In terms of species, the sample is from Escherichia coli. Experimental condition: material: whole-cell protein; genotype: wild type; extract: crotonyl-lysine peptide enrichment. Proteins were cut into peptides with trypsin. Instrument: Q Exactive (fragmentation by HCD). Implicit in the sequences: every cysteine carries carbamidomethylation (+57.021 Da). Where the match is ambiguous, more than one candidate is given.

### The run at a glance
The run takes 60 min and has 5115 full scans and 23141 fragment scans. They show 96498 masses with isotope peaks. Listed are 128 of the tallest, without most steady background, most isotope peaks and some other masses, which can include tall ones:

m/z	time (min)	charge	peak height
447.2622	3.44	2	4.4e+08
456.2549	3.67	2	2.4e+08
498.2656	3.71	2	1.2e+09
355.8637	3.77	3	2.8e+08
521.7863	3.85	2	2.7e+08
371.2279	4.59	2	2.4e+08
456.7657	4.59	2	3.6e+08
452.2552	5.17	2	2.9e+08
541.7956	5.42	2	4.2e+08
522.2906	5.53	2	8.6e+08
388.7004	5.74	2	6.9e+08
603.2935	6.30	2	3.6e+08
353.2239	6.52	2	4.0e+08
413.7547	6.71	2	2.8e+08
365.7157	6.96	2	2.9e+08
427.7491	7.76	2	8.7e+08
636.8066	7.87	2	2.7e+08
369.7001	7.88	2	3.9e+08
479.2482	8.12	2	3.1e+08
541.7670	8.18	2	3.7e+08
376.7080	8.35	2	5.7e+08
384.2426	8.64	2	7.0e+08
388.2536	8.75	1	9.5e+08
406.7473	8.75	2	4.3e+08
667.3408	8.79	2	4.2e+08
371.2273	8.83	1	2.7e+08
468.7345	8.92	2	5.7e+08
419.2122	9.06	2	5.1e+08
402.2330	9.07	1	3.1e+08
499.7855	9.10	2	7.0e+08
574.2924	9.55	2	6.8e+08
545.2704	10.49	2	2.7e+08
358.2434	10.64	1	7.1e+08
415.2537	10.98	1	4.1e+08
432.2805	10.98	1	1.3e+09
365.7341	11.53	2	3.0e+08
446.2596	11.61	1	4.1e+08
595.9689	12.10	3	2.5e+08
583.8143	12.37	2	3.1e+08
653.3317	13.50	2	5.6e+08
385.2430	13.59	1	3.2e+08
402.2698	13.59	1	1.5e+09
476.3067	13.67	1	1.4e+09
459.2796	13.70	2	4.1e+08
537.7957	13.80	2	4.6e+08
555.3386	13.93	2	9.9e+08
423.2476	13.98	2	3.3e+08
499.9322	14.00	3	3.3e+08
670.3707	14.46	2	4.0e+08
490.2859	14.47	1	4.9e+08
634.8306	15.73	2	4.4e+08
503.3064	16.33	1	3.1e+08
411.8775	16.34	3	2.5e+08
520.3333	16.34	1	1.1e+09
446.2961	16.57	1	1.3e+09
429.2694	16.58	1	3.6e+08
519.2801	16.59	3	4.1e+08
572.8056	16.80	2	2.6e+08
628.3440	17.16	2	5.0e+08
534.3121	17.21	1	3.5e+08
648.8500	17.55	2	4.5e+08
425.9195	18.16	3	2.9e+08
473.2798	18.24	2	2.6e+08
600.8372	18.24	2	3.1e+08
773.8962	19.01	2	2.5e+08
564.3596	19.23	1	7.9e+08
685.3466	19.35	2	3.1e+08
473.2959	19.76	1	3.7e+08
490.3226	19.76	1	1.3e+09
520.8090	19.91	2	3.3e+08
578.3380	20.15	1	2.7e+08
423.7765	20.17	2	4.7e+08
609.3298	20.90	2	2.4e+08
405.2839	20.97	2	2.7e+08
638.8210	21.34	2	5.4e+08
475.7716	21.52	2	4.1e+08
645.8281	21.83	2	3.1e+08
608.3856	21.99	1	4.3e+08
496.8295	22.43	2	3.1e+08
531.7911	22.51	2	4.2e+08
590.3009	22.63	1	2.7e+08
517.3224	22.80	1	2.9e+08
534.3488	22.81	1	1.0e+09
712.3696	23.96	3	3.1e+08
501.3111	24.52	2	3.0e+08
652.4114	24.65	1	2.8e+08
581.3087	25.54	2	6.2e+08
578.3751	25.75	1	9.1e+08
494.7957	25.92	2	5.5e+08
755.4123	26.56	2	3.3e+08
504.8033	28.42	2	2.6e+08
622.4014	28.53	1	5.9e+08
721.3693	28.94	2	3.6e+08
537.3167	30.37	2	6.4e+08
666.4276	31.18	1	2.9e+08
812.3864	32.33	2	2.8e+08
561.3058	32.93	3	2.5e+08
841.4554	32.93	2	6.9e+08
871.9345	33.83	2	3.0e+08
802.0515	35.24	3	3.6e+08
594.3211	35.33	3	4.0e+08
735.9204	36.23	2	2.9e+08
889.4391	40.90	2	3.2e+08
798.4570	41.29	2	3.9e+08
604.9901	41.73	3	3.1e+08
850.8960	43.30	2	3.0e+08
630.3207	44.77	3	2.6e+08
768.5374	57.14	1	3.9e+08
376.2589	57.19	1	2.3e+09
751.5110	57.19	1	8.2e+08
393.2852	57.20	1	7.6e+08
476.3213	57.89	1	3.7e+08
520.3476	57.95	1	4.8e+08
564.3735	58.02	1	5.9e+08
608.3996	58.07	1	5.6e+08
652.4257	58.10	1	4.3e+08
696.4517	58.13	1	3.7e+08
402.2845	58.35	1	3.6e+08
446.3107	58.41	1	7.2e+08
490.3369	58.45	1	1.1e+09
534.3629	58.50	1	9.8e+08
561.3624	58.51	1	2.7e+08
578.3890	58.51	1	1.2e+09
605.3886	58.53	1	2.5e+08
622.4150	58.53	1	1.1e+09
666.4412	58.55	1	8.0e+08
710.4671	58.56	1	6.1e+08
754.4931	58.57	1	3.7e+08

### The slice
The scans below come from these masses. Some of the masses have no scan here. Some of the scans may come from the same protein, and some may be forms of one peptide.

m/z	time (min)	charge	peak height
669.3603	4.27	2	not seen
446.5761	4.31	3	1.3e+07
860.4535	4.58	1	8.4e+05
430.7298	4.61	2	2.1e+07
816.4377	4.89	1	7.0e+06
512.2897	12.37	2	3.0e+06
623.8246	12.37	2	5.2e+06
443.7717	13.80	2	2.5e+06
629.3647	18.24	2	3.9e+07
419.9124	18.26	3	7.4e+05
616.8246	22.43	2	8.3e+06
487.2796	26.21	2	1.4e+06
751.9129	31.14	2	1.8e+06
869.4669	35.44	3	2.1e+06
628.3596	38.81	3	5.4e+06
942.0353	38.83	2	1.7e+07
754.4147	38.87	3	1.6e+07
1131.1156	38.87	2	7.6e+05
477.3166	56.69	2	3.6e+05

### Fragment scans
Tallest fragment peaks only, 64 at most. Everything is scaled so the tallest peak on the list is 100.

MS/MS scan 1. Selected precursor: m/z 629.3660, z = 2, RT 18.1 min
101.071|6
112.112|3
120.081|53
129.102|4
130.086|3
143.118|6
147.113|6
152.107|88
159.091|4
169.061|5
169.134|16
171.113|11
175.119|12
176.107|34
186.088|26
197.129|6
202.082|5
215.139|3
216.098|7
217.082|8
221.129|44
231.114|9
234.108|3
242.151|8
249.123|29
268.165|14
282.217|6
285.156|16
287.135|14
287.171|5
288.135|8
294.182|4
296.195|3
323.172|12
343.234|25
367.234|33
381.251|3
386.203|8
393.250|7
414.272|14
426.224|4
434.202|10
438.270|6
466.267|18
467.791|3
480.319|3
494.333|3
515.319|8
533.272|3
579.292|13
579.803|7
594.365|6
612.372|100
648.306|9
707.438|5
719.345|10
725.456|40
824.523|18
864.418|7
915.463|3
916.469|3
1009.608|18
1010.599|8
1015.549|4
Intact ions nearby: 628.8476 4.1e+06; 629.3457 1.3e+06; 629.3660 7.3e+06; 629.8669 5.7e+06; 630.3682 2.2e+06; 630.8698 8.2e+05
Peptide: FTGQVLPTAK(cr)K [99%]
Source protein: 3-hydroxydecanoyl-[acyl-carrier-protein] dehydratase (fabA, P0A6Q4)
Annotation: 101.071 is Imm-Q, 120.081 is Imm-F, 129.102 is y1-H2O, 130.086 is y1-NH3, 147.113 is y1, 186.088 is int GQ, 221.129 is a2, 231.114 is b2-H2O, 249.123 is b2, 268.165 is int AK(cr), 285.156 is int GQV, 287.135 is int TGQ, 288.135 is b3-H2O, 343.234 is y2, 386.203 is int TGQV, 414.272 is y3, 434.202 is b4, 438.270 is int QVLP, 466.267 is int PTAK(cr), 467.791 is y8-H2O++, 515.319 is y4, 533.272 is b5, 594.365 is y5-H2O, 612.372 is y5, 725.456 is y6, 824.523 is y7, 1009.608 is y9

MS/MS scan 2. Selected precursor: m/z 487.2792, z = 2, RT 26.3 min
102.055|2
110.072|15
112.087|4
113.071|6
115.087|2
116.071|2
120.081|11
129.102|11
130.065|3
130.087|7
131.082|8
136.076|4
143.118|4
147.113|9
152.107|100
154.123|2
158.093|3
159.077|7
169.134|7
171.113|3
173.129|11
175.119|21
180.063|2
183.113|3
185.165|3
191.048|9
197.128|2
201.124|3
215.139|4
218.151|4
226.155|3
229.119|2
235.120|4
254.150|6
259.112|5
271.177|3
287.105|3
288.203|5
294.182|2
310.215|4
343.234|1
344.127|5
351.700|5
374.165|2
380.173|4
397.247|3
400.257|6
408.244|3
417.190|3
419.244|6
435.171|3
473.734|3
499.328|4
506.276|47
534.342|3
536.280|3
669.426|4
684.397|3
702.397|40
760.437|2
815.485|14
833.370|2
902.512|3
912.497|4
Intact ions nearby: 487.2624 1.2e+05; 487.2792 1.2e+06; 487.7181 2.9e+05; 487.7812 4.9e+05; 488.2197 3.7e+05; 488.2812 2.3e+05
Peptide: ASLK(cr)SMLR [99%]
Source protein: Phosphogluconate dehydratase (edd, P0ADF7)
Annotation: 112.087 is Imm-R-NH3, 131.082 is a2, 158.093 is y1-NH3, 159.077 is b2, 175.119 is y1, 254.150 is b3-H2O, 271.177 is y2-NH3, 288.203 is y2, 351.700 is y5++, 397.247 is int SLK(cr), 408.244 is y6++, 419.244 is y3, 506.276 is y4, 702.397 is y5, 815.485 is y6, 902.512 is y7

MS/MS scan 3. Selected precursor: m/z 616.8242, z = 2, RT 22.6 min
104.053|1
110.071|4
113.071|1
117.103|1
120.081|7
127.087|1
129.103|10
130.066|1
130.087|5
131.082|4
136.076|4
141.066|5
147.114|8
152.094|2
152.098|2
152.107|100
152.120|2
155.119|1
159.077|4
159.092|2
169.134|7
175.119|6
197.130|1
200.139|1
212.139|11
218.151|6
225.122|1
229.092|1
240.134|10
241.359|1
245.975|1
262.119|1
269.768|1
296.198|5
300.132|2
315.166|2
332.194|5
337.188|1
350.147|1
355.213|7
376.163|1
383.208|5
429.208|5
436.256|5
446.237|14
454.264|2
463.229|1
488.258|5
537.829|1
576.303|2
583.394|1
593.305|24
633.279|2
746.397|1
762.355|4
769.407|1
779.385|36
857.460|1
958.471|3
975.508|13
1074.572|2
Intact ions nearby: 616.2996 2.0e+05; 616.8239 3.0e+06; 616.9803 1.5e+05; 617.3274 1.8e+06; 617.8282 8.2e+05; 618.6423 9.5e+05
Peptide: GTVK(cr)WFNNAK [99%]
Source protein: Cold shock-like protein CspD (cspD, P0A970)
Annotation: 120.081 is Imm-F, 129.103 is y1-H2O, 130.087 is y1-NH3, 131.082 is a2, 141.066 is b2-H2O, 147.114 is y1, 159.077 is b2, 159.092 is Imm-W, 200.139 is y2-H2O, 218.151 is y2, 229.092 is int NN, 240.134 is b3-H2O, 262.119 is int FN, 296.198 is int VK(cr), 300.132 is int NNA, 315.166 is y3-NH3, 332.194 is y3, 355.213 is int K(cr)W-CO, 376.163 is int FNN, 383.208 is int K(cr)W, 429.208 is y4-NH3, 436.256 is b4-H2O, 446.237 is y4, 454.264 is b4, 488.258 is y7++, 593.305 is y5, 762.355 is y6-NH3, 769.407 is b6-H2O, 779.385 is y6, 975.508 is y7, 1074.572 is y8

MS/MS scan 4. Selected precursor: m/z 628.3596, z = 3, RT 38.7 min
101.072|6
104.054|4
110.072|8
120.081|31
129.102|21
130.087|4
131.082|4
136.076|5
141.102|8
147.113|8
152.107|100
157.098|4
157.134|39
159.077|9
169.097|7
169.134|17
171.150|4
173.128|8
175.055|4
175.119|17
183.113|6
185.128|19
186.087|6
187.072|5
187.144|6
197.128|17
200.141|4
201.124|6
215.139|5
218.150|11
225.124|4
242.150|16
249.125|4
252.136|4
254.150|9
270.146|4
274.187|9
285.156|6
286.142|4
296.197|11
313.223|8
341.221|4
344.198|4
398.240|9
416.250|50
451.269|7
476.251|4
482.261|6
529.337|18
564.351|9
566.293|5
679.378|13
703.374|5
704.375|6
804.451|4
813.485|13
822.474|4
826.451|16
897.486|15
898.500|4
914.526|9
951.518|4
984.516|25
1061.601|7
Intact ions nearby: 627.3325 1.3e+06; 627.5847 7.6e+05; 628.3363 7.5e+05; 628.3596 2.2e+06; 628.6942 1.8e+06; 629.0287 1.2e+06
Peptide: ALGVGEVK(cr)FTGQVLPTAK [99%]
Source protein: 3-hydroxydecanoyl-[acyl-carrier-protein] dehydratase (fabA, P0A6Q4)
Annotation: 101.072 is Imm-Q, 120.081 is Imm-F, 129.102 is y1-H2O, 130.087 is y1-NH3, 147.113 is y1, 157.134 is a2, 185.128 is b2, 200.141 is y2-H2O, 201.124 is y2-NH3, 218.150 is y2, 242.150 is b3, 252.136 is int PTA-H2O, 270.146 is int PTA, 285.156 is int GQV, 286.142 is int VGE, 313.223 is a4, 341.221 is b4, 398.240 is b5, 416.250 is y4, 482.261 is int GEVK(cr), 529.337 is y5, 813.485 is y8, 822.474 is b8, 914.526 is y9, 1061.601 is y10

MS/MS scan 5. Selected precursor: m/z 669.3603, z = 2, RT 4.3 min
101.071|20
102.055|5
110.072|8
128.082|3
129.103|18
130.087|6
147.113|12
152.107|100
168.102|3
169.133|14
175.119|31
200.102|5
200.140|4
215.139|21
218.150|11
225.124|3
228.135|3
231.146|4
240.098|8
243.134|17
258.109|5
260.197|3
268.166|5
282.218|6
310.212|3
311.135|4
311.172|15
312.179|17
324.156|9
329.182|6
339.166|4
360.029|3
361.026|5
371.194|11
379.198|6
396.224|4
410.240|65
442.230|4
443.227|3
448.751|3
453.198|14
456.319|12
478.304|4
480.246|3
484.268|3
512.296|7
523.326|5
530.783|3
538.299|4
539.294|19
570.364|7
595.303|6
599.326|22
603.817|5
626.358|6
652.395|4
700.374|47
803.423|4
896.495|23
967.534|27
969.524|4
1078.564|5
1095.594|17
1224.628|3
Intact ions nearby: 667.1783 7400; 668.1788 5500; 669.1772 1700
Peptide: IEQAK(cr)TSTVHR [99%]
Source protein: Phosphogluconate dehydratase (edd, P0ADF7)
Annotation: 101.071 is Imm-Q, 102.055 is Imm-E, 110.072 is Imm-H, 175.119 is y1, 200.102 is int QA, 215.139 is a2, 225.124 is b2-H2O, 240.098 is int EQ-H2O, 243.134 is b2, 258.109 is int EQ, 268.166 is int AK(cr), 312.179 is y2, 371.194 is b3, 396.224 is int QAK(cr), 442.230 is b4, 448.751 is y7++, 484.268 is y8++, 512.296 is y4, 539.294 is y9-H2O++, 599.326 is y5, 603.817 is y10-H2O++, 700.374 is y6, 896.495 is y7, 967.534 is y8, 1078.564 is y9-NH3, 1095.594 is y9, 1224.628 is y10

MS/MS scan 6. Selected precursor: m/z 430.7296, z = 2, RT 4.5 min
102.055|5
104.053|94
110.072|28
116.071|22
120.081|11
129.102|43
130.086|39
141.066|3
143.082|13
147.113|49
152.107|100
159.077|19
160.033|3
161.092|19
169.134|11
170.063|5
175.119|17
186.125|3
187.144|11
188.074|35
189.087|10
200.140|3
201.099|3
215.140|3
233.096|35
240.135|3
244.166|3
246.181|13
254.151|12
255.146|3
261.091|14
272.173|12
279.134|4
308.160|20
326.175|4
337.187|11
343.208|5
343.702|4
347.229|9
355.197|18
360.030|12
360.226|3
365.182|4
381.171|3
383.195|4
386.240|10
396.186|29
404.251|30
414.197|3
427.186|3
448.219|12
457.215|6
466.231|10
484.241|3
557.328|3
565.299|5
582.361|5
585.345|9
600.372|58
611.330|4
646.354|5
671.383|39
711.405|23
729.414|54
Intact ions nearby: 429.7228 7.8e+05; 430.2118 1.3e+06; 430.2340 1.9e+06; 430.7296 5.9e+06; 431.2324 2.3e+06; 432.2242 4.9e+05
Peptide: MEK(cr)GTVK [99%]
Source protein: Cold shock-like protein CspD (cspD, P0A970)
Annotation: 102.055 is Imm-E, 104.053 is Imm-M, 129.102 is y1-H2O, 130.086 is y1-NH3, 141.066 is int GT-H2O, 147.113 is y1, 159.077 is int GT, 233.096 is a2, 246.181 is y2, 254.151 is int K(cr)G, 261.091 is b2, 337.187 is int K(cr)GT-H2O, 347.229 is y3, 355.197 is int K(cr)GT, 365.182 is int EK(cr)G-H2O, 383.195 is int EK(cr)G, 386.240 is y4-H2O, 404.251 is y4, 457.215 is b3, 484.241 is int EK(cr)GT, 582.361 is y5-H2O, 600.372 is y5, 711.405 is y6-H2O, 729.414 is y6

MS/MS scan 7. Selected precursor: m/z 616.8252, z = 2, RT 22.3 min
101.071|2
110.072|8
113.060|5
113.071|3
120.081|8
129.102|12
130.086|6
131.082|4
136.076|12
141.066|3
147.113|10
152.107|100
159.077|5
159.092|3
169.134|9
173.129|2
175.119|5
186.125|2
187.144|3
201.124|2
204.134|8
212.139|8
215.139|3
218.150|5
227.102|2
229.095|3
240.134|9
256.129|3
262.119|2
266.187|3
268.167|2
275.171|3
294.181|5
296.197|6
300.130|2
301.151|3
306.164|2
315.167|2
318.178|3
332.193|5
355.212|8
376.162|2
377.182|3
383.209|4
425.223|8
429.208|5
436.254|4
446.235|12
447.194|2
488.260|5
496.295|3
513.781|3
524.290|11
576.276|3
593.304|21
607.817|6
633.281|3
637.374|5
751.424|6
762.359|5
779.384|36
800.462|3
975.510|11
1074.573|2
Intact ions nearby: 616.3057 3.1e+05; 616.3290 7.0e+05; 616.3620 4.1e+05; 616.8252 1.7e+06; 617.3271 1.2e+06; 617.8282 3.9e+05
Same precursor as scan 3 and at about the same time. The peaks in common include scan 3's y2, y3, y4, y5, y6, y7, y7++ and y8.
Peptide: GTVK(cr)WFNNAK [99%]
Source protein: Cold shock-like protein CspD (cspD, P0A970)
Annotation: 120.081 is Imm-F, 129.102 is y1-H2O, 130.086 is y1-NH3, 131.082 is a2, 141.066 is b2-H2O, 147.113 is y1, 159.077 is b2, 159.092 is Imm-W, 201.124 is y2-NH3, 218.150 is y2, 240.134 is b3-H2O, 300.130 is int NNA, 315.167 is y3-NH3, 332.193 is y3, 376.162 is int FNN, 429.208 is y4-NH3, 436.254 is b4-H2O, 446.235 is y4, 488.260 is y7++, 576.276 is y5-NH3, 593.304 is y5, 607.817 is precursor-H2O++, 762.359 is y6-NH3, 779.384 is y6, 975.510 is y7, 1074.573 is y8

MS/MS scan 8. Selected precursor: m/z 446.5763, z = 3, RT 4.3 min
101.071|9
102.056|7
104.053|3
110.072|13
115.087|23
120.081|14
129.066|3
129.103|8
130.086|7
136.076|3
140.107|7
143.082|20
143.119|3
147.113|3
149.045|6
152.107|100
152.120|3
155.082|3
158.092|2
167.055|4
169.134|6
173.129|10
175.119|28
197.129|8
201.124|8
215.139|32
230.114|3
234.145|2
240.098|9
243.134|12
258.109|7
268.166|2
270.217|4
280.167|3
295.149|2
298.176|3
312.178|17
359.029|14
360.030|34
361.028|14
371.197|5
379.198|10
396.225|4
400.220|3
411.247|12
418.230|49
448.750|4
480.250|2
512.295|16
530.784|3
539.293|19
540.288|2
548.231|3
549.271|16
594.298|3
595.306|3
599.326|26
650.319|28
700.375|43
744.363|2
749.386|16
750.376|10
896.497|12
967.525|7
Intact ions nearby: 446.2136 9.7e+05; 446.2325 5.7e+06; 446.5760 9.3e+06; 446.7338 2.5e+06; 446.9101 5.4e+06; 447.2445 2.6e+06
The same neutral mass as scan 5, at another charge and at about the same time. The peaks in common include scan 5's y1, y2, y4, y5, y6, y7, y7++ and y8.
Peptide: IEQAK(cr)TSTVHR [99%]
Source protein: Phosphogluconate dehydratase (edd, P0ADF7)
Annotation: 101.071 is Imm-Q, 102.056 is Imm-E, 110.072 is Imm-H, 158.092 is y1-NH3, 175.119 is y1, 215.139 is a2, 243.134 is b2, 295.149 is y2-NH3, 312.178 is y2, 371.197 is b3, 396.225 is int QAK(cr), 411.247 is y3, 448.750 is y7++, 512.295 is y4, 539.293 is y9-H2O++, 599.326 is y5, 700.375 is y6, 896.497 is y7, 967.525 is y8

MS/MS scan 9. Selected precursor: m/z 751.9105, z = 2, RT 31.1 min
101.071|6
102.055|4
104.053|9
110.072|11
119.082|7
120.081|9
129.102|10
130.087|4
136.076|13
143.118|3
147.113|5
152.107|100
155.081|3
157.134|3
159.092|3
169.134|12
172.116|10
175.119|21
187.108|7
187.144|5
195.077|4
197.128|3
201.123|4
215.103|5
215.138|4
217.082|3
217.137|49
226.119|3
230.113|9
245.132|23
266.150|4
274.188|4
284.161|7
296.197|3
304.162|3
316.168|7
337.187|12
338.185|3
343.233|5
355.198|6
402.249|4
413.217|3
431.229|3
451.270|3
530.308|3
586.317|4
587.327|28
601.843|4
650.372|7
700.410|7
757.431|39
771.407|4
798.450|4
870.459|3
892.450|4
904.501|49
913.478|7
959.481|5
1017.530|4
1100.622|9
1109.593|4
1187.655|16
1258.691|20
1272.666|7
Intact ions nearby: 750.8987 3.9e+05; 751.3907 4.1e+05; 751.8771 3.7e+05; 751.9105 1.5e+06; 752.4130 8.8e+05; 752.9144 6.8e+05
Peptide: MIASK(cr)FGIGQQVR [99%]
Source protein: Heat shock protein HspQ (hspQ, P0AB22)
Annotation: 101.071 is Imm-Q, 104.053 is Imm-M, 120.081 is Imm-F, 175.119 is y1, 217.137 is a2, 245.132 is b2, 266.150 is int SK(cr)-H2O, 274.188 is y2, 284.161 is int SK(cr), 316.168 is b3, 337.187 is int ASK(cr)-H2O, 355.198 is int ASK(cr), 402.249 is y3, 413.217 is int GQQV, 431.229 is int SK(cr)F, 530.308 is y4, 587.327 is y5, 700.410 is y6, 757.431 is y7, 904.501 is y8, 1100.622 is y9, 1187.655 is y10, 1258.691 is y11

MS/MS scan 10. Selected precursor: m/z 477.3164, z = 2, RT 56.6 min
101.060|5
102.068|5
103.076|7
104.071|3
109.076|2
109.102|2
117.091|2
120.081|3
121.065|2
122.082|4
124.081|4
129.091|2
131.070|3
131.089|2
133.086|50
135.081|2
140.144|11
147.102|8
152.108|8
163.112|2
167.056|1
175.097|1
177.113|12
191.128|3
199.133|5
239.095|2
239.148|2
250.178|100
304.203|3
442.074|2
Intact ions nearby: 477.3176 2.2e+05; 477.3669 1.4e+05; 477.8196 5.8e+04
Peptide: no confident match

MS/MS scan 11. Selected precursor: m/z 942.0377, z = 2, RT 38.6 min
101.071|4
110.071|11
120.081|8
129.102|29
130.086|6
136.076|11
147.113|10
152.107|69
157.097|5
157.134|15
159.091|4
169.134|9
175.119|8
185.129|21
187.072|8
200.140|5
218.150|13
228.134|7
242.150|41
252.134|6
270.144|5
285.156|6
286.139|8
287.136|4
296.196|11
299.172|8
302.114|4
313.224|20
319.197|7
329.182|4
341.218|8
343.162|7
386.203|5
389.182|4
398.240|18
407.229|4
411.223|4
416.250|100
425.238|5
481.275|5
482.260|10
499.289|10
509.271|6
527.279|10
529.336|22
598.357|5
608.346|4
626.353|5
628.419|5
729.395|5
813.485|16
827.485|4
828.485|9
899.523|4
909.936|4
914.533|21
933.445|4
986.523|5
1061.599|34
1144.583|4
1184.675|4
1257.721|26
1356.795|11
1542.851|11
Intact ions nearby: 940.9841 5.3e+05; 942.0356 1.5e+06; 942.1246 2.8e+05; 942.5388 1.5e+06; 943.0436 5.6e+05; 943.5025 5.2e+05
Same neutral mass as scan 4, in a different charge state and at about the same time. Recurring here: that scan's b5, y1, y2, y4, y5, y8, y9 and y10.
Peptide: ALGVGEVK(cr)FTGQVLPTAK [99%]
Source protein: 3-hydroxydecanoyl-[acyl-carrier-protein] dehydratase (fabA, P0A6Q4)
Annotation: 101.071 is Imm-Q, 120.081 is Imm-F, 129.102 is y1-H2O, 130.086 is y1-NH3, 147.113 is y1, 157.097 is int GV, 157.134 is a2, 185.129 is b2, 187.072 is int GE, 200.140 is y2-H2O, 218.150 is y2, 228.134 is int QV, 242.150 is b3, 252.134 is int PTA-H2O, 270.144 is int PTA, 285.156 is int GQV, 286.139 is int VGE, 287.136 is int TGQ, 296.196 is int VK(cr), 313.224 is a4, 319.197 is y3, 341.218 is b4, 343.162 is int GVGE, 386.203 is int TGQV, 398.240 is b5, 407.229 is int EVK(cr)-H2O, 416.250 is y4, 425.238 is int EVK(cr), 482.260 is int GEVK(cr), 499.289 is a6, 509.271 is b6-H2O, 527.279 is b6, 529.336 is y5, 598.357 is a7, 608.346 is b7-H2O, 626.353 is b7, 813.485 is y8, 914.533 is y9, 1061.599 is y10, 1257.721 is y11, 1356.795 is y12, 1542.851 is y14

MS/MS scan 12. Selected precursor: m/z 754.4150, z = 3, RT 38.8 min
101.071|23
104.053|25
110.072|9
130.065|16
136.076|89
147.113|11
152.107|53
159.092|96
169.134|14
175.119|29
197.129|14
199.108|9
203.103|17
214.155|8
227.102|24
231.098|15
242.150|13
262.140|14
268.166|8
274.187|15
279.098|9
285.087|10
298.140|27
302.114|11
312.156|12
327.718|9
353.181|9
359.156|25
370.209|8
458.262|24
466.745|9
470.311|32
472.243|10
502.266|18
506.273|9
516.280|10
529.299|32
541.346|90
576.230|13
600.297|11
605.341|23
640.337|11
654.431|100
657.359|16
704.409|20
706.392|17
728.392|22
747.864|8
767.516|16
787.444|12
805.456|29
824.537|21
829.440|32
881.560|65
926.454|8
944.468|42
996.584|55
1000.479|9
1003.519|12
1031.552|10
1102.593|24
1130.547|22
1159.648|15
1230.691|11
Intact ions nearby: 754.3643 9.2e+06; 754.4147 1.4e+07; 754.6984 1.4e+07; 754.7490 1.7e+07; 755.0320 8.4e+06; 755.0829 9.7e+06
Peptide: VPSAIHVTPEAYDGGLLAK(cr)VR [99%]
Source protein: Phosphogluconate dehydratase (edd, P0ADF7)
Annotation: 110.072 is Imm-H, 136.076 is Imm-Y, 169.134 is a2, 175.119 is y1, 197.129 is b2, 199.108 is int TP, 227.102 is int PE, 268.166 is int AK(cr), 274.187 is y2, 279.098 is int YD, 298.140 is int PEA, 327.718 is y5++, 470.311 is y3, 506.273 is int PSAIH, 516.280 is b10++, 541.346 is y4, 576.230 is int PEAYD, 605.341 is b6, 654.431 is y5, 704.409 is b7, 747.864 is b15++, 767.516 is y6, 787.444 is b8-H2O, 805.456 is b8, 824.537 is y7, 881.560 is y8, 996.584 is y9, 1031.552 is b10, 1102.593 is b11, 1159.648 is y10, 1230.691 is y11

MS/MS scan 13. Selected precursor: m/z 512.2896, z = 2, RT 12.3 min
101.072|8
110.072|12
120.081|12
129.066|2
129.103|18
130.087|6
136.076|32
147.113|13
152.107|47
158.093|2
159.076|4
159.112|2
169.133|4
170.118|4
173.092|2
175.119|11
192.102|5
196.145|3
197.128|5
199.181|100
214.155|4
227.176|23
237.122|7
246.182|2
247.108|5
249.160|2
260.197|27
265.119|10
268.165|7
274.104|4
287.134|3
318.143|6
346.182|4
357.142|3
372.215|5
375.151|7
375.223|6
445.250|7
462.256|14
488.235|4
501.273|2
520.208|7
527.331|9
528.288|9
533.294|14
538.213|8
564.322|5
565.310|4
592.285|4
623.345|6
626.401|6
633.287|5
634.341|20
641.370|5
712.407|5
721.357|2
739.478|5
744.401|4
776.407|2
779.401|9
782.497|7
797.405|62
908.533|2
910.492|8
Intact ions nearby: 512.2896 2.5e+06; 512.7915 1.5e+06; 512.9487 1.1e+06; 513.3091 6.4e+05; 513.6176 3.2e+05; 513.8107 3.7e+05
Peptide: LIYTASDLK [99%]
Source protein: 3-hydroxydecanoyl-[acyl-carrier-protein] dehydratase (fabA, P0A6Q4)
Annotation: 129.103 is y1-H2O, 130.087 is y1-NH3, 136.076 is Imm-Y, 147.113 is y1, 159.076 is int AS, 173.092 is int TA, 199.181 is a2, 227.176 is b2, 237.122 is int YT-CO, 247.108 is int YT-H2O, 260.197 is y2, 265.119 is int YT, 274.104 is int ASD, 375.151 is int TASD, 375.223 is y3, 462.256 is y4, 533.294 is y5, 634.341 is y6, 779.401 is y7-H2O, 797.405 is y7, 910.492 is y8

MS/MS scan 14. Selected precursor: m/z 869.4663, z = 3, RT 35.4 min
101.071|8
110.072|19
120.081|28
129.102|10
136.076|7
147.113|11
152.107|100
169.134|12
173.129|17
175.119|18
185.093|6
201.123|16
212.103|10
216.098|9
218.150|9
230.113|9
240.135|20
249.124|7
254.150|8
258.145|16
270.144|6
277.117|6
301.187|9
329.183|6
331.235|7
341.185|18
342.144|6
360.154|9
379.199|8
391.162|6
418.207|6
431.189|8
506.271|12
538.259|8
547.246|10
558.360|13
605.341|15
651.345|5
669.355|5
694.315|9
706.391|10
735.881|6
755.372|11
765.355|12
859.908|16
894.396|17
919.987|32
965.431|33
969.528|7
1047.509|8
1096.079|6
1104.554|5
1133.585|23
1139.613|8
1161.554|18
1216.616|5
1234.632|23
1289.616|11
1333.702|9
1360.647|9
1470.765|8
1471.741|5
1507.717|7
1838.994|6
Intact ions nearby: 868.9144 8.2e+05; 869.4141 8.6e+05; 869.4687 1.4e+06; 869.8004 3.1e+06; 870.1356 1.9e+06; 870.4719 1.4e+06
Peptide: LSGASGK(cr)VPSAIHVTPEAYDGGLLAK [99%]
Source protein: Phosphogluconate dehydratase (edd, P0ADF7)
Annotation: 110.072 is Imm-H, 129.102 is y1-H2O, 136.076 is Imm-Y, 147.113 is y1, 173.129 is a2, 201.123 is b2, 216.098 is int SGA, 218.150 is y2, 240.135 is b3-H2O, 258.145 is b3, 301.187 is a4, 329.183 is b4, 331.235 is y3, 341.185 is int SGK(cr), 506.271 is int PSAIH, 558.360 is y6, 605.341 is int PSAIHV, 651.345 is b7-H2O, 669.355 is b7, 735.881 is y14++, 919.987 is y18++, 969.528 is y19++, 1096.079 is y21++, 1133.585 is y11, 1139.613 is y22++, 1216.616 is y12-H2O, 1234.632 is y12, 1333.702 is y13, 1470.765 is y14

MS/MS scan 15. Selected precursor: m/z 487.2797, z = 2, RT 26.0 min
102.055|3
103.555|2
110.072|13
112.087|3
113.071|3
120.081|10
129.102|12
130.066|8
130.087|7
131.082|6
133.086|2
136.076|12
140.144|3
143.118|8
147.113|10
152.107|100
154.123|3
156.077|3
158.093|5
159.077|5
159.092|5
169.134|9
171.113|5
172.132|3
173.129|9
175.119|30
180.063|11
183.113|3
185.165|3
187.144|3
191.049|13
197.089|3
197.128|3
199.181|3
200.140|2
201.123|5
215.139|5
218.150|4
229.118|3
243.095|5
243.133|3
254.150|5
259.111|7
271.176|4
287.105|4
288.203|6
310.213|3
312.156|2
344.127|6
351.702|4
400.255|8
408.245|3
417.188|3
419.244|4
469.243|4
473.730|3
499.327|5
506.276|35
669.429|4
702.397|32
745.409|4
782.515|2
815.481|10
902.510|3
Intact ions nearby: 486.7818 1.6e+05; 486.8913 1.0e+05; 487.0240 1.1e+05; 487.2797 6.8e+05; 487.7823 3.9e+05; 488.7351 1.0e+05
Same precursor as scan 2 and at about the same time. Recurring here: that scan's y2, y3, y4, y5, y5++, y6, y6++ and y7.
Peptide: ASLK(cr)SMLR [99%]
Source protein: Phosphogluconate dehydratase (edd, P0ADF7)
Annotation: 112.087 is Imm-R-NH3, 131.082 is a2, 158.093 is y1-NH3, 159.077 is b2, 175.119 is y1, 254.150 is b3-H2O, 271.176 is y2-NH3, 288.203 is y2, 351.702 is y5++, 408.245 is y6++, 419.244 is y3, 506.276 is y4, 702.397 is y5, 815.481 is y6, 902.510 is y7

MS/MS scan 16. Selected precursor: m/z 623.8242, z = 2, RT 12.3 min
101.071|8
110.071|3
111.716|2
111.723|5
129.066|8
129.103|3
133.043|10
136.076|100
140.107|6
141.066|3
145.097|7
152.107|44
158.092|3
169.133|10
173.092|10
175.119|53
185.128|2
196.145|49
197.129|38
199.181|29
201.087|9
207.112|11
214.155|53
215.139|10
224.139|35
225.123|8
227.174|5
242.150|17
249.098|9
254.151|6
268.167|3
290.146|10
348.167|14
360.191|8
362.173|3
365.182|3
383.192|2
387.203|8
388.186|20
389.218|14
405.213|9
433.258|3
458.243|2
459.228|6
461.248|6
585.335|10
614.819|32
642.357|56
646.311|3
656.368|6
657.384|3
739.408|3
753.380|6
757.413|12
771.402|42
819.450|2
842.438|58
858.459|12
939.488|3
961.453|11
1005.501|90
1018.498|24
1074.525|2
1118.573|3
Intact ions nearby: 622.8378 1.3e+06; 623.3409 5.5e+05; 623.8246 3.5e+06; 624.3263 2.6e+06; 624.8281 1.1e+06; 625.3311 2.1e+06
Peptide: QLYAEGK(cr)VDR [99%]
Source protein: Phosphogluconate dehydratase (edd, P0ADF7)
Annotation: 101.071 is a1, 136.076 is Imm-Y, 158.092 is y1-NH3, 173.092 is int AE-CO, 175.119 is y1, 201.087 is int AE, 214.155 is a2, 224.139 is b2-H2O, 225.123 is b2-NH3, 242.150 is b2, 254.151 is int GK(cr), 290.146 is y2, 365.182 is int EGK(cr)-H2O, 383.192 is int EGK(cr), 387.203 is b3-H2O, 388.186 is b3-NH3, 389.218 is y3, 405.213 is b3, 458.243 is b4-H2O, 459.228 is b4-NH3, 585.335 is y4, 614.819 is precursor-H2O++, 642.357 is y5, 771.402 is y6, 842.438 is y7, 939.488 is b8-H2O, 1005.501 is y8

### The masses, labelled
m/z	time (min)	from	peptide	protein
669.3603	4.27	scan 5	IEQAK(cr)TSTVHR	edd
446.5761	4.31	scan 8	IEQAK(cr)TSTVHR	edd
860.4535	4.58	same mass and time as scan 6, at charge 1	MEK(cr)GTVK	cspD
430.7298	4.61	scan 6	MEK(cr)GTVK	cspD
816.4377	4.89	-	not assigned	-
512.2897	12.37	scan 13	LIYTASDLK	fabA
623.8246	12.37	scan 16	QLYAEGK(cr)VDR	edd
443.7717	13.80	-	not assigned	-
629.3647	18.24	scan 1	FTGQVLPTAK(cr)K	fabA
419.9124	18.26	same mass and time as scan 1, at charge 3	FTGQVLPTAK(cr)K	fabA
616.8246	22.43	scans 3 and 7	GTVK(cr)WFNNAK	cspD
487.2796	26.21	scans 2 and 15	ASLK(cr)SMLR	edd
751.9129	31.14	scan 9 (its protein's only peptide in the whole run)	MIASK(cr)FGIGQQVR	hspQ (rests on one peptide)
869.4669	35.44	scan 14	LSGASGK(cr)VPSAIHVTPEAYDGGLLAK	edd
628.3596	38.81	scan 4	ALGVGEVK(cr)FTGQVLPTAK	fabA
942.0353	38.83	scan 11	ALGVGEVK(cr)FTGQVLPTAK	fabA
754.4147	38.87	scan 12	VPSAIHVTPEAYDGGLLAK(cr)VR	edd
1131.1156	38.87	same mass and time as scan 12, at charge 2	VPSAIHVTPEAYDGGLLAK(cr)VR	edd
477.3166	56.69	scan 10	not assigned	-

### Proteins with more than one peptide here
- Scans 1, 4, 11 and 13: 3 peptides of 3-hydroxydecanoyl-[acyl-carrier-protein] dehydratase (fabA, P0A6Q4). These scans cover residues 106-124 and 154-162 of its 172 residues.
- Scans 2, 5, 8, 12, 14, 15 and 16: 5 peptides of Phosphogluconate dehydratase (edd, P0ADF7). These scans cover residues 27-37, 58-65, 195-204 and 512-539 of its 603 residues.
- Scans 3, 6 and 7: 2 peptides of Cold shock-like protein CspD (cspD, P0A970). These scans cover residues 1-13 of its 74 residues.